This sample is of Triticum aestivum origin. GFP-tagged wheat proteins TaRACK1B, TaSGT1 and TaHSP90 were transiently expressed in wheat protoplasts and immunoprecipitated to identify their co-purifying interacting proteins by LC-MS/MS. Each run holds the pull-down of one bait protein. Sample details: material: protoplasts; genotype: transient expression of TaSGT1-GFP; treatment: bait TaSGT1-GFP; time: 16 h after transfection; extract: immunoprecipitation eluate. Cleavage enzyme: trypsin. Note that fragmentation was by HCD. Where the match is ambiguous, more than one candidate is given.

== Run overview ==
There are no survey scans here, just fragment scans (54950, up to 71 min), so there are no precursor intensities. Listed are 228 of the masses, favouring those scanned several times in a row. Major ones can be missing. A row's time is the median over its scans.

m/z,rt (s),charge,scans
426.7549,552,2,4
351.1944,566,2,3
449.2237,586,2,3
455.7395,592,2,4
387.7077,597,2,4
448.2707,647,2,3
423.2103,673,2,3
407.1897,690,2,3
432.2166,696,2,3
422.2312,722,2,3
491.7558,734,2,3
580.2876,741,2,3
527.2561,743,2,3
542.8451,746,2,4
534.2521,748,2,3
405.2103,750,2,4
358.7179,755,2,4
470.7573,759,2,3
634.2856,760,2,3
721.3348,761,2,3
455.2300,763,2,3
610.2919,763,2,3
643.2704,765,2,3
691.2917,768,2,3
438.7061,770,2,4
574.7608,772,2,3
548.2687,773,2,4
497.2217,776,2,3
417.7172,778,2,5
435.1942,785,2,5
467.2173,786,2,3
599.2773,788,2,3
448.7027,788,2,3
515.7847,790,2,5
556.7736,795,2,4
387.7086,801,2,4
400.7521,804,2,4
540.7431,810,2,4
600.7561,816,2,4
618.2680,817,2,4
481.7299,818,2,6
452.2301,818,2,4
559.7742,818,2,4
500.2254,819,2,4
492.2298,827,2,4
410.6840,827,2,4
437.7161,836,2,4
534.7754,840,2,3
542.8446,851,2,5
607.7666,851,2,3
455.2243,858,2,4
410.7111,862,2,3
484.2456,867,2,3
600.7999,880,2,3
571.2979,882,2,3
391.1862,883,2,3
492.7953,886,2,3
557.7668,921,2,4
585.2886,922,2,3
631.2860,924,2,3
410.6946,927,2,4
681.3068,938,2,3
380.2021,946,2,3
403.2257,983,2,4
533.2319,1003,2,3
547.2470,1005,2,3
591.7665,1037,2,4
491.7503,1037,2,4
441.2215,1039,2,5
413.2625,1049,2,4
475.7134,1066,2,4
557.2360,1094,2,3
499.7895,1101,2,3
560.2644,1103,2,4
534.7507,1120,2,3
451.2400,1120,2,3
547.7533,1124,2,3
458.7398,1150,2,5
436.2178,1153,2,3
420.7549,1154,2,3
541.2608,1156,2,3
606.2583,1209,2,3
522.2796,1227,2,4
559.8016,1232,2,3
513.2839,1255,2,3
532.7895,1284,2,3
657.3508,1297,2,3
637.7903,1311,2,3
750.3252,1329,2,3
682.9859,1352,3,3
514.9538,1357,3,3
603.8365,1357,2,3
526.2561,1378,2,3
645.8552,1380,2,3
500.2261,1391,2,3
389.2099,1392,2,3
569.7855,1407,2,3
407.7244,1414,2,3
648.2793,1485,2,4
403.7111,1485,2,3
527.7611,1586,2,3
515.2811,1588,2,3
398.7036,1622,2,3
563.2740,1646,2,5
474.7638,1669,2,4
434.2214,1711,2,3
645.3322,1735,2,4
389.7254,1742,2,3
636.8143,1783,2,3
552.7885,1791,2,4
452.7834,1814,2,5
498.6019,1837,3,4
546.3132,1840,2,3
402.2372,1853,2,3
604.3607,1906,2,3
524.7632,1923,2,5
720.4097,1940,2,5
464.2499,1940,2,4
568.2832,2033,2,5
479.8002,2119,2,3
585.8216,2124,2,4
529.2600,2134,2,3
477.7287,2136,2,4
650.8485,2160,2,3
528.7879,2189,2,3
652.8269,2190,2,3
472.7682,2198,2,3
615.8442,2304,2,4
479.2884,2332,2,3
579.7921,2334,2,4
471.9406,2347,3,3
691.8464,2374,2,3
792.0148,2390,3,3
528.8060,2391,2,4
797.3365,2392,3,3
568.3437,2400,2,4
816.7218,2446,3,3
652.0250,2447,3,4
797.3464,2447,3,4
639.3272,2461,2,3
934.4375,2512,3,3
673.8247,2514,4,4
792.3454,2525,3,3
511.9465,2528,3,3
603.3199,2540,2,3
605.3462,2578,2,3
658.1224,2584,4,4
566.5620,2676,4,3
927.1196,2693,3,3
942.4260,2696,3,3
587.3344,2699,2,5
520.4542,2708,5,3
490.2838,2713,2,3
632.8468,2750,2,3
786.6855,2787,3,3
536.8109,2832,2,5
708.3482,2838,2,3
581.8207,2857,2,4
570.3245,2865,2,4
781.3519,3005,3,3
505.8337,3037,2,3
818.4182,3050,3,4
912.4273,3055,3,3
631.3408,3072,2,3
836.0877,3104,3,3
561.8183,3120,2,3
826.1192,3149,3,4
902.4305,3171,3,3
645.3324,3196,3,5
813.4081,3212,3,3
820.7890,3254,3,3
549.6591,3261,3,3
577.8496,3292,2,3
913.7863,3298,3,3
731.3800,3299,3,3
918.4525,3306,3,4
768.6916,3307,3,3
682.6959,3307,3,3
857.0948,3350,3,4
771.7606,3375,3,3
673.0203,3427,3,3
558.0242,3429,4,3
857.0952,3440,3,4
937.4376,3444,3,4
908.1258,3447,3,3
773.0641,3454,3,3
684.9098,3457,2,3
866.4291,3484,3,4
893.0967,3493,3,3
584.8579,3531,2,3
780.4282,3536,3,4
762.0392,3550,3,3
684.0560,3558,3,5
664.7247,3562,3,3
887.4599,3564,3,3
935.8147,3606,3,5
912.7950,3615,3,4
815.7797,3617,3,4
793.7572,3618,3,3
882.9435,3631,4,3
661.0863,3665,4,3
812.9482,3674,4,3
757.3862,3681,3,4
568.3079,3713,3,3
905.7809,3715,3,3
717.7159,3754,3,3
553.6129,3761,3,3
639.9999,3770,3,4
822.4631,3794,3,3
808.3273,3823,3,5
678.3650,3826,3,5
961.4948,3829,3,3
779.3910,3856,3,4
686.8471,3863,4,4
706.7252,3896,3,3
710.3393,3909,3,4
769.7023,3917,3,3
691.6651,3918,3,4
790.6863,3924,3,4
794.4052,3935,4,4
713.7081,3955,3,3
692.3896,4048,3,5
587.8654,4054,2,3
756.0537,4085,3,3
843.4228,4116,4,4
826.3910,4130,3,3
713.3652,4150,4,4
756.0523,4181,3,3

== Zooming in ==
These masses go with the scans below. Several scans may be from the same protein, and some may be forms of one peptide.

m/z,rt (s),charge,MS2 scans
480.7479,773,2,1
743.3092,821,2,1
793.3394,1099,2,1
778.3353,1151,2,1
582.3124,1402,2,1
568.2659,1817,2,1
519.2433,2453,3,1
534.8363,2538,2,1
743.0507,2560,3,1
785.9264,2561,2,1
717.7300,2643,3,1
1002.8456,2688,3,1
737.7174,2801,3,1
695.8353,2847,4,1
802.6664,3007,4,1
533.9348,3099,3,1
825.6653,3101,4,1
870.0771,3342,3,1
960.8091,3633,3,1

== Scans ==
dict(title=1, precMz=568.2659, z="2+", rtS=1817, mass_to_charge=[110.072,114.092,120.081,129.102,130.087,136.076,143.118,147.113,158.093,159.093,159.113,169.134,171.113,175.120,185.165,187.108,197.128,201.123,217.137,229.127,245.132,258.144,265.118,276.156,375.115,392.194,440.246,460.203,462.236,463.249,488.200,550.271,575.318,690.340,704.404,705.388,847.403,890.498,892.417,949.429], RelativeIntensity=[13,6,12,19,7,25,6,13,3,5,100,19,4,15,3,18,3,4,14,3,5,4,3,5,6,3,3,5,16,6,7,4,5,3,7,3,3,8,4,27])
Assignment: SVGSDDIWEK
Estimated confidence: very strong, 99%
Could also be: nothing close
Fragment matches:
129.10,y(1)-18
130.09,y(1)-17
147.11,y(1)
159.09,imm W
159.11,a(2)
187.11,b(2)
258.14,y(2)-18
276.16,y(2)
375.12,int(GSDD)
462.24,y(3)
575.32,y(4)
690.34,y(5)
949.43,y(8)

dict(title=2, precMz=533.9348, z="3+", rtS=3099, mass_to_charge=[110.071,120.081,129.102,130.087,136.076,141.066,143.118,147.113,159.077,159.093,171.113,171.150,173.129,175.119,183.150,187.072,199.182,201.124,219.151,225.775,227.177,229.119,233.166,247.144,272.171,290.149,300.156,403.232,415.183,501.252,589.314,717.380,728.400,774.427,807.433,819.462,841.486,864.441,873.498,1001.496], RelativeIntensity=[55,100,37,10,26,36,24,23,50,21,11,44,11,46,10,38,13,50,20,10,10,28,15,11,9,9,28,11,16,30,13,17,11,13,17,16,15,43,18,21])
Assignment: GEEGLIHFQWLDR
Estimated confidence: weak, 50%
Could also be: GEEGLLHFQWLDR, weak, 50%
Fragment matches, taking the likeliest candidate:
110.07,imm H
120.08,imm F
143.12,int(GL-28)
159.08,a(2)
159.09,imm W
171.11,int(GL)
175.12,y(1)
187.07,b(2)
199.18,int(LI-28)
201.12,int(LD-28)
227.18,int(LI)
229.12,int(LD)
290.15,y(2)
300.16,int(EGL)
403.23,y(3)
501.25,y(7)(2+)
589.31,y(4)
717.38,y(5)
864.44,y(6)
1001.50,y(7)

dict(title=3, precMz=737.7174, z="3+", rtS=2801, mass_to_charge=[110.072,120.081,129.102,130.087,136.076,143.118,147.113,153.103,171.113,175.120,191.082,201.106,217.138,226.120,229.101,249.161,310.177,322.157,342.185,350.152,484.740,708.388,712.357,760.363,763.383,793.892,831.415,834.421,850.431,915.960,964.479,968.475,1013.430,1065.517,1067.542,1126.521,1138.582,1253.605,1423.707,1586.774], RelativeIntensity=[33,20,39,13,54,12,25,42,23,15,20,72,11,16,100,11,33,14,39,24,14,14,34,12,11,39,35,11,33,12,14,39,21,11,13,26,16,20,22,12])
Assignment: LGIPMIYGIDAVHGHNNVYK
Estimated confidence: very strong, 99%
Could also be: nothing close
Fragment matches:
110.07,imm H
129.10,y(1)-18
130.09,y(1)-17
136.08,imm Y
143.12,a(2)
147.11,y(1)
153.10,b(2)-18
171.11,b(2)
201.11,int(PM-28)
229.10,int(PM)
310.18,y(2)
342.19,int(IPM)
484.74,y(8)(2+)
712.36,y(13)(2+)
793.89,y(14)(2+)
831.42,y(7)
850.43,y(15)(2+)
915.96,y(16)(2+)
964.48,y(17)(2+)
968.48,y(8)
1067.54,y(9)
1138.58,y(10)
1253.61,y(11)
1423.71,y(13)
1586.77,y(14)

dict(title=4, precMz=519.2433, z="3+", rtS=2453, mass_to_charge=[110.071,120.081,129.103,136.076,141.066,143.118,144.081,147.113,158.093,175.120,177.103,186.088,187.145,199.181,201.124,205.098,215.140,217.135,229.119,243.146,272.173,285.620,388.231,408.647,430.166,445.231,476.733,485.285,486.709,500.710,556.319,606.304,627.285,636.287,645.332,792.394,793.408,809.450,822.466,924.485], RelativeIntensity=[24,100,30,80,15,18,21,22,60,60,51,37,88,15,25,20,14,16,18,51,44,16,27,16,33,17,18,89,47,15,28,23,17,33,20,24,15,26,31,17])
Assignment: NAVFGDSSALAPGGVR + a calcium ion in place of two protons (+37.947 Da) (site open)
Estimated confidence: weak, 40%
Could also be: nothing close
Fragment matches:
120.08,imm F
158.09,a(2)
175.12,y(1)
186.09,b(2)
243.15,y(5)(2+)
388.23,y(4)
485.29,y(5)
556.32,y(6)
627.29,y(13)-18(2+)
636.29,y(13)(2+)

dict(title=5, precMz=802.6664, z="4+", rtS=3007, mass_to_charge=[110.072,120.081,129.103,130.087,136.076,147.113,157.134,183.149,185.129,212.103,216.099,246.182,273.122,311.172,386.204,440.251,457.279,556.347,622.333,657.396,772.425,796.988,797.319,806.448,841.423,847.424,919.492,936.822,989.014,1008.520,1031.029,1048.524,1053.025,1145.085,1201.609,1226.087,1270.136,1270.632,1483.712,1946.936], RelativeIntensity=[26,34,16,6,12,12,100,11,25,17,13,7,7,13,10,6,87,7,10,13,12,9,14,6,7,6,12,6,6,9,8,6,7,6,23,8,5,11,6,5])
Assignment: AINTGLVHPSINQFDREPAVEFDTVPNVK
Estimated confidence: very strong, 99%
Could also be: nothing close
Fragment matches:
110.07,imm H
120.08,imm F
129.10,y(1)-18
130.09,y(1)-17
147.11,y(1)
157.13,a(2)
185.13,b(2)
212.10,int(PN)
216.10,int(NT)
246.18,y(2)
273.12,int(NTG)
311.17,int(VPN)
386.20,int(INTG)
440.25,y(4)-17
457.28,y(4)
556.35,y(5)
657.40,y(6)
772.43,y(7)
806.45,b(8)
919.49,y(8)
936.82,y(25)(3+)
1008.52,y(27)(3+)
1031.03,b(19)(2+)
1048.52,y(9)
1053.03,y(18)(2+)
1145.09,b(21)(2+)
1201.61,y(21)(2+)
1270.14,y(22)(2+)
1270.63,y(22)(2+) isotope

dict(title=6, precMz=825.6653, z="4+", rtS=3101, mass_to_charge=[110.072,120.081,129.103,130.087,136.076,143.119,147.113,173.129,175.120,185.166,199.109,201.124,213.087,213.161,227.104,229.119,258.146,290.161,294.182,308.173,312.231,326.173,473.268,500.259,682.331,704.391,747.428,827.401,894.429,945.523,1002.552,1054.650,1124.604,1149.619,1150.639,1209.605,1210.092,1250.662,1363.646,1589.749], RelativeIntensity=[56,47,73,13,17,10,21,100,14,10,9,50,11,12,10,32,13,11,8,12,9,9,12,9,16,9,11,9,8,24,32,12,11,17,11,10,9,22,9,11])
Assignment: SITTGWVHPTINQFKPEPEVDFDTVANEK
Estimated confidence: weak, 60%
Could also be: nothing close
Fragment matches:
110.07,imm H
120.08,imm F
129.10,y(1)-18
130.09,y(1)-17
147.11,y(1)
173.13,a(2)
199.11,int(PT)
201.12,b(2)
227.10,int(PE)
229.12,int(EV)
258.15,y(2)-18
326.17,int(PEV)
682.33,y(12)(2+)
1209.61,y(21)(2+)
1363.65,y(12)
1589.75,y(14)

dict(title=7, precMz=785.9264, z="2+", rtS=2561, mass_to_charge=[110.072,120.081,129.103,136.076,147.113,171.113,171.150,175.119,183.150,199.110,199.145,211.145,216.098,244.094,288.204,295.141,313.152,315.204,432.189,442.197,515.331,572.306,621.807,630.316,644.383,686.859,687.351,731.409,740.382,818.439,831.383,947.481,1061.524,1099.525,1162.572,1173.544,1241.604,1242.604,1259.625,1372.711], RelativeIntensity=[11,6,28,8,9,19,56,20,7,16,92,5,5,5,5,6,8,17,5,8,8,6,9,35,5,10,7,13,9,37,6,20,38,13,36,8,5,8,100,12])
Assignment: VVLPTNESSENLLR
Estimated confidence: very strong, 99%
Could also be: nothing close
Fragment matches:
171.11,int(PT-28)
171.15,a(2)
175.12,y(1)
183.15,int(LP-28)
199.11,int(PT)
199.15,b(2)
211.15,int(LP)
216.10,int(TN)
244.09,int(NE)
288.20,y(2)
295.14,int(PTN-18)
313.15,int(PTN)
442.20,int(PTNE)
515.33,y(4)
621.81,y(11)-17(2+)
630.32,y(11)(2+)
686.86,y(12)(2+)
731.41,y(6)
818.44,y(7)
947.48,y(8)
1061.52,y(9)
1162.57,y(10)
1241.60,y(11)-18
1242.60,y(11)-17
1259.63,y(11)
1372.71,y(12)

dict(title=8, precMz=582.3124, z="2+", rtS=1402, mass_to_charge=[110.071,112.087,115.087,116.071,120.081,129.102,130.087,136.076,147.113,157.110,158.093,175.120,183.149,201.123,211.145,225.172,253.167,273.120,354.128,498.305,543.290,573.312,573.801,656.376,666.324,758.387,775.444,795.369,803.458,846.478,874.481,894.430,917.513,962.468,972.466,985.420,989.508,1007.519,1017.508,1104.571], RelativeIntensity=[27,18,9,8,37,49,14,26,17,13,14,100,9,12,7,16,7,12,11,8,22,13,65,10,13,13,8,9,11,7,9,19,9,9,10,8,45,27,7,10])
Assignment: RLVEASFADR
Estimated confidence: very strong, 99%
Could also be: nothing close
Fragment matches:
112.09,imm R-17
120.08,imm F
157.11,y(1)-18
158.09,y(1)-17
175.12,y(1)
253.17,b(2)-17
273.12,y(2)-17
498.31,b(4)
573.31,prec-18(2+)
573.80,prec-17(2+)
656.38,b(6)
666.32,y(6)
795.37,y(7)
874.48,b(8)
894.43,y(8)
989.51,b(9)
1007.52,y(9)

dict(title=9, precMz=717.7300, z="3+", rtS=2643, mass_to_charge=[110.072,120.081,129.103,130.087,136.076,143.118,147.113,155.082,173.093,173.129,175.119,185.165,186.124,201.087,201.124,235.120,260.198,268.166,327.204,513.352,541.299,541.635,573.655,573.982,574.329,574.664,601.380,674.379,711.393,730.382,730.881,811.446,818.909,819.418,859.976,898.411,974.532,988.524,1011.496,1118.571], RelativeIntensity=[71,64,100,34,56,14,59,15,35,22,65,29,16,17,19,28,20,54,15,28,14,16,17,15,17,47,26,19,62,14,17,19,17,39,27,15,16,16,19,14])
Assignment: ATIFPHNVGLGATRDPMLIK
Estimated confidence: strong, 90%
Could also be: nothing close
Fragment matches:
110.07,imm H
120.08,imm F
129.10,y(1)-18
130.09,y(1)-17
147.11,y(1)
155.08,b(2)-18
173.09,b(2)
260.20,y(2)
268.17,b(3)-18
327.20,int(VGLG)
601.38,y(5)
811.45,y(15)(2+)
859.98,y(16)(2+)

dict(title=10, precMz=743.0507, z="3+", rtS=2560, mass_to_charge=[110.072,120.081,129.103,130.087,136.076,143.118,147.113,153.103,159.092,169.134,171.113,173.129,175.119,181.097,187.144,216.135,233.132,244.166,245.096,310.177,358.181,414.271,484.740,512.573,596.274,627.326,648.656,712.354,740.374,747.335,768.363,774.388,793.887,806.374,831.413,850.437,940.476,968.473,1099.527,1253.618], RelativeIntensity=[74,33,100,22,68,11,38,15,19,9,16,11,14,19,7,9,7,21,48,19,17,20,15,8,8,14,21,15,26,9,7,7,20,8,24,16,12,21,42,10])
Relative to scan 3, this peptide measures about 16.00 Da heavier. Shared peaks include scan 3's y(2), y(7), y(8), y(8)(2+), y(11), y(13)(2+), y(14)(2+) and y(15)(2+).
Assignment: LGIPM(+15.99)IYGIDAVHGHNNVYK
Estimated confidence: very strong, 99%
Could also be: nothing close
Fragment matches:
110.07,imm H
129.10,y(1)-18
130.09,y(1)-17
136.08,imm Y
143.12,a(2)
147.11,y(1)
153.10,b(2)-18
171.11,b(2)
245.10,int(PM(+15.99))
310.18,y(2)
358.18,int(IPM(+15.99))
484.74,y(8)(2+)
648.66,y(17)(3+)
712.35,y(13)(2+)
774.39,y(6)
793.89,y(14)(2+)
831.41,y(7)
850.44,y(15)(2+)
968.47,y(8)
1253.62,y(11)

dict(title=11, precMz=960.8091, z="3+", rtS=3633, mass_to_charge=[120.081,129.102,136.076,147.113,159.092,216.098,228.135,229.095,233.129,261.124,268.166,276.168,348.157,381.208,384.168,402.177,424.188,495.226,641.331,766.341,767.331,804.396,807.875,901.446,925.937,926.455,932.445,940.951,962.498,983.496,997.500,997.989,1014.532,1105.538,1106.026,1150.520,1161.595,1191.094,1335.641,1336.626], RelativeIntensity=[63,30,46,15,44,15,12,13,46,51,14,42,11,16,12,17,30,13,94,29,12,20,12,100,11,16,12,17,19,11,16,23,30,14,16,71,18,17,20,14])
Assignment: unidentified

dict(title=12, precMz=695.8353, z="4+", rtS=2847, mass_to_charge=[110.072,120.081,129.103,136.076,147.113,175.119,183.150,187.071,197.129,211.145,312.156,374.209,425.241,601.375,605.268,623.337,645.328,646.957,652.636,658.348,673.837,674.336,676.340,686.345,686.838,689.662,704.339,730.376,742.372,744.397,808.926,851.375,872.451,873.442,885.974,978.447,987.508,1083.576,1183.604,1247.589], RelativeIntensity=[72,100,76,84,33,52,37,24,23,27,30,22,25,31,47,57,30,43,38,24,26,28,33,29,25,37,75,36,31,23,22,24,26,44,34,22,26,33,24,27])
Assignment: ERDGFVM(+15.99)GEGAGVLVMESLEHAM(+15.99)KR
Estimated confidence: weak, 40%
Could also be: nothing close
Fragment matches:
110.07,imm H
120.08,imm F
175.12,y(1)
605.27,b(5)
658.35,y(5)
673.84,y(11)(2+)
674.34,y(11)(2+) isotope
676.34,a(6)
704.34,b(6)
730.38,y(12)(2+)
851.38,b(7)
872.45,y(16)(2+)
987.51,y(8)
1247.59,y(10)

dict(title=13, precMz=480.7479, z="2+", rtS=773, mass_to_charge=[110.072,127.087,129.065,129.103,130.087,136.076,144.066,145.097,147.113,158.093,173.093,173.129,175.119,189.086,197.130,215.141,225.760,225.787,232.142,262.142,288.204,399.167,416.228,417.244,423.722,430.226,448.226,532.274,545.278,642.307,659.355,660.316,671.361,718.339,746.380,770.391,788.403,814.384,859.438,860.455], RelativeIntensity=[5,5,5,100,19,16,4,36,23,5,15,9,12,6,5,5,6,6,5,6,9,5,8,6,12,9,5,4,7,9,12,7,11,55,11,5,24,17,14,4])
Assignment: TASRPWDK
Estimated confidence: very strong, 99%
Could also be: nothing close
Fragment matches:
129.10,y(1)-18
130.09,y(1)-17
145.10,a(2)
147.11,y(1)
173.09,b(2)
262.14,y(2)
399.17,int(PWD)
416.23,b(4)
430.23,y(7)(2+)
448.23,y(3)
545.28,y(4)
770.39,y(6)-18
788.40,y(6)
814.38,b(7)
859.44,y(7)

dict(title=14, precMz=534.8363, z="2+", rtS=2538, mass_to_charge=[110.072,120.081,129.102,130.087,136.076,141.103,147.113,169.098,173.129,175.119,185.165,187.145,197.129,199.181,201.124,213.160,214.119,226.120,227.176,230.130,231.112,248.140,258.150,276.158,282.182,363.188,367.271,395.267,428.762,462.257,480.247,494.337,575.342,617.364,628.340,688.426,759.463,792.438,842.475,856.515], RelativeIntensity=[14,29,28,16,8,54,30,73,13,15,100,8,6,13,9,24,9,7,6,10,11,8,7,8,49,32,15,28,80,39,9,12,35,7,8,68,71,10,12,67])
Assignment: LVPALIVSEK
Estimated confidence: very strong, 99%
Could also be: nothing close
Fragment matches:
129.10,y(1)-18
130.09,y(1)-17
141.10,int(PA-28)
147.11,y(1)
169.10,int(PA)
185.17,a(2)
197.13,int(VP)
199.18,int(LI-28)
213.16,b(2)
227.18,int(LI)
276.16,y(2)
282.18,int(PAL)
363.19,y(3)
395.27,int(PALI)
428.76,y(8)(2+)
462.26,y(4)
494.34,b(5)
575.34,y(5)
688.43,y(6)
759.46,y(7)
856.52,y(8)

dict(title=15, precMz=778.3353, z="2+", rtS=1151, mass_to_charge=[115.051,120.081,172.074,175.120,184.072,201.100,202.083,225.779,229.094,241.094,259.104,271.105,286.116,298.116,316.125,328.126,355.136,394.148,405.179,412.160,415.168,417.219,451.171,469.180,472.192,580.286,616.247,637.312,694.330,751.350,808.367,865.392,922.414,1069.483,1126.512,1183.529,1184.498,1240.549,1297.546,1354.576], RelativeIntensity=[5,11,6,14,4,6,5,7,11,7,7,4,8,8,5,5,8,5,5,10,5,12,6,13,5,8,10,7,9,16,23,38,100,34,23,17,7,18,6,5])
Assignment: SGGGGGGGFGGGGGGYGGQR
Estimated confidence: very strong, 99%
Could also be: nothing close
Fragment matches:
115.05,int(GG)
120.08,imm F
172.07,int(GGG)
175.12,y(1)
184.07,b(3)-18
202.08,b(3)
229.09,int(GGGG)
241.09,b(4)-18
259.10,b(4)
298.12,b(5)-18
316.13,b(5)
355.14,b(6)-18
412.16,b(7)-18
417.22,y(4)
469.18,b(8)-18
580.29,y(5)
616.25,b(9)-18
637.31,y(6)
694.33,y(7)
751.35,y(8)
808.37,y(9)
865.39,y(10)
922.41,y(11)
1069.48,y(12)
1126.51,y(13)
1183.53,y(14)
1240.55,y(15)
1354.58,y(17)

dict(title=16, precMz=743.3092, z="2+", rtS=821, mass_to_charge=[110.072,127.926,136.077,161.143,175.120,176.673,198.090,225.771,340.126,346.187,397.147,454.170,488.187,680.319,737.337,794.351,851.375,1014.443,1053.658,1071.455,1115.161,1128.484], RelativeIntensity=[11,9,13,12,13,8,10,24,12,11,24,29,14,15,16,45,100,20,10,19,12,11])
Assignment: EGGGGGGYGGGGGGYGGGR
Estimated confidence: very strong, 99%
Could also be: nothing close
Fragment matches:
136.08,imm Y
175.12,y(1)
340.13,b(5)-18
346.19,y(4)
397.15,b(6)-18
454.17,b(7)-18
680.32,y(8)
737.34,y(9)
794.35,y(10)
851.38,y(11)
1014.44,y(12)
1071.46,y(13)
1128.48,y(14)

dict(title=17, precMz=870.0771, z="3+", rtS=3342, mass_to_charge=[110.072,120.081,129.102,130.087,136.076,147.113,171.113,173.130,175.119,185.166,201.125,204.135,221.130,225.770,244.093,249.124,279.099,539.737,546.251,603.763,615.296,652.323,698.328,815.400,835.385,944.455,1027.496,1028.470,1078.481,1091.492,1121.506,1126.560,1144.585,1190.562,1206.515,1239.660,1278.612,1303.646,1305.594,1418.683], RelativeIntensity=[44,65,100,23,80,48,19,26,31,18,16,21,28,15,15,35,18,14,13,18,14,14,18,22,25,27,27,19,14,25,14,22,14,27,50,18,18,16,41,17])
Assignment: ERDGFVMGEGAGVLVM(+15.99)ESLEHAMK
Estimated confidence: strong, 90%
Could also be: nothing close
Fragment matches:
110.07,imm H
120.08,imm F
129.10,y(1)-18
130.09,y(1)-17
147.11,y(1)
173.13,int(SL-28)
201.13,int(SL)
244.09,int(GEG)
539.74,b(10)(2+)
546.25,y(9)(2+)
603.76,b(12)(2+)
615.30,y(5)
652.32,y(11)(2+)
815.40,y(7)
835.39,b(7)
944.46,y(8)
1027.50,y(9)-64
1078.48,b(10)
1091.49,y(9)
1126.56,y(10)-64
1190.56,y(10)
1206.52,b(12)
1303.65,y(11)
1305.59,b(13)
1418.68,b(14)

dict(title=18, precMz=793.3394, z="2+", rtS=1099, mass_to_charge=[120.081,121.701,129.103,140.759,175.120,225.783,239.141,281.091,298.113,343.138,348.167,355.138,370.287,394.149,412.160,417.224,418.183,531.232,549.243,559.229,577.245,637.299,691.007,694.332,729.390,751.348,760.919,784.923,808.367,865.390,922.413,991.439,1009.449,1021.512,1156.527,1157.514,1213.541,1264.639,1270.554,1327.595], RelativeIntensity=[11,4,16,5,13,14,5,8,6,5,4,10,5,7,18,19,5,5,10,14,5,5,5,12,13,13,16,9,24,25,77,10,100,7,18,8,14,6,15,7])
Assignment: SGGGGGGFSGGGGGGYGGQR
Estimated confidence: very strong, 99%
Could also be: nothing close
Fragment matches:
120.08,imm F
175.12,y(1)
298.11,b(5)-18
355.14,b(6)-18
412.16,b(7)-18
417.22,y(4)
549.24,a(8)
559.23,b(8)-18
577.25,b(8)
637.30,y(6)
694.33,y(7)
751.35,y(8)
808.37,y(9)
865.39,y(10)
922.41,y(11)
991.44,y(12)-18
1009.45,y(12)
1156.53,y(13)
1213.54,y(14)
1270.55,y(15)
1327.60,y(16)

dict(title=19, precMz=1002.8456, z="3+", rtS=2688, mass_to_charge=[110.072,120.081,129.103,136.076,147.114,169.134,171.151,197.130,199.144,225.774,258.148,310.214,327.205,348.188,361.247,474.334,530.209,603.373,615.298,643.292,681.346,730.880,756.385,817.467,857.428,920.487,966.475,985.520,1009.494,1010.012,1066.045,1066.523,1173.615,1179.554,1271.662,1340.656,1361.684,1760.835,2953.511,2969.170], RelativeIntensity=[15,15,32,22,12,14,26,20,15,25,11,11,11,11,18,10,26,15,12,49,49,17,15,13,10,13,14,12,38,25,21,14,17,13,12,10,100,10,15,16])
Assignment: VVQSM(+15.99)TTLISGLQGDVPAGSEGRPYVGGSK
Estimated confidence: strong, 90%
Could also be: nothing close
Fragment matches:
129.10,y(1)-18
136.08,imm Y
147.11,y(1)
169.13,int(VP-28)
171.15,a(2)
197.13,int(VP)
199.14,b(2)
327.21,b(3)
348.19,y(4)
681.35,y(14)(2+)
730.88,y(15)(2+)
920.49,y(9)
1009.49,y(21)(2+)
1066.05,y(22)(2+)
1340.66,y(27)(2+)
1361.68,y(14)
1760.84,y(18)

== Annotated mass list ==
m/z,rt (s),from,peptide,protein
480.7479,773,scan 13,TASRPWDK,3-oxoacyl-[acyl-carrier-protein] synthase (A0A9R1N492)
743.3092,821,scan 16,EGGGGGGYGGGGGGYGGGR,RRM domain-containing protein (A0A9R1GHX6)
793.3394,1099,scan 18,SGGGGGGFSGGGGGGYGGQR,a variant or close relative of RRM domain-containing protein (A0A9R1GHX6)
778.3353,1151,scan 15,SGGGGGGGFGGGGGGYGGQR,RRM domain-containing protein (A0A9R1GHX6)
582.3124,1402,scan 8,RLVEASFADR,acetylornithine transaminase (A0A3B5ZQX2)
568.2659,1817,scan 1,SVGSDDIWEK,threonine--tRNA ligase (A0A3B6QHD8)
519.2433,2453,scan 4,NAVFGDSSALAPGGVR with a calcium ion in place of two protons (+37.947 Da); the site is not settled (only a guess),-
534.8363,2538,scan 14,LVPALIVSEK,acetylornithine transaminase (A0A3B5ZQX2)
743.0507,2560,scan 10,LGIPM(+15.99)IYGIDAVHGHNNVYK,Beta-glucosidase (A0A9R1H8S8)
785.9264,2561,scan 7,VVLPTNESSENLLR,threonine--tRNA ligase (A0A3B6QHD8)
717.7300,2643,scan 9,ATIFPHNVGLGATRDPMLIK,Beta-glucosidase (A0A9R1H8S8)
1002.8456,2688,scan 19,VVQSM(+15.99)TTLISGLQGDVPAGSEGRPYVGGSK,Beta-glucosidase (A0A9R1H8S8)
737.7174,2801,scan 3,LGIPMIYGIDAVHGHNNVYK,Beta-glucosidase (A0A9R1H8S8)
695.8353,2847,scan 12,ERDGFVM(+15.99)GEGAGVLVMESLEHAM(+15.99)KR (only a guess),"3-oxoacyl-[acyl-carrier-protein] synthase (A0A9R1N492), if the peptide is right"
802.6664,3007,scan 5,AINTGLVHPSINQFDREPAVEFDTVPNVK,3-oxoacyl-[acyl-carrier-protein] synthase (A0A9R1N492)
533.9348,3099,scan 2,GEEGLIHFQWLDR (I or L uncertain),Uncharacterized protein (W5A761)
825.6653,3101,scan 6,SITTGWVHPTINQFKPEPEVDFDTVANEK (uncertain),"a variant or close relative of 3-oxoacyl-[acyl-carrier-protein] synthase (A0A9R1N492), if the peptide is right"
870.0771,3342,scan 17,ERDGFVMGEGAGVLVM(+15.99)ESLEHAMK,3-oxoacyl-[acyl-carrier-protein] synthase (A0A9R1N492)
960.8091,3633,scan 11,not assigned,-

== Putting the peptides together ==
- Scans 1 and 7: 2 peptides of threonine--tRNA ligase (LOC123145308, A0A3B6QHD8). These scans cover residues 85-98 and 457-466 of its 667 residues.
- Scans 3, 9, 10 and 19: 3 peptides of Beta-glucosidase (CFC21_067669, A0A9R1H8S8). These scans cover residues 108-147 and 191-220 of its 624 residues.
- Scans 5, 13 and 17: 3 peptides of 3-oxoacyl-[acyl-carrier-protein] synthase (CFC21_101604, A0A9R1N492). These scans cover residues 268-299 and 406-434 of its 463 residues. Scans 6 and 12 may belong here too.
- Scans 8 and 14: 2 peptides of acetylornithine transaminase (LOC123180290, A0A3B5ZQX2). These scans cover residues 144-153 and 430-439 of its 460 residues.
- Scans 15, 16 and 18: 3 peptides of RRM domain-containing protein (CFC21_056147, A0A9R1GHX6) or of its close relatives.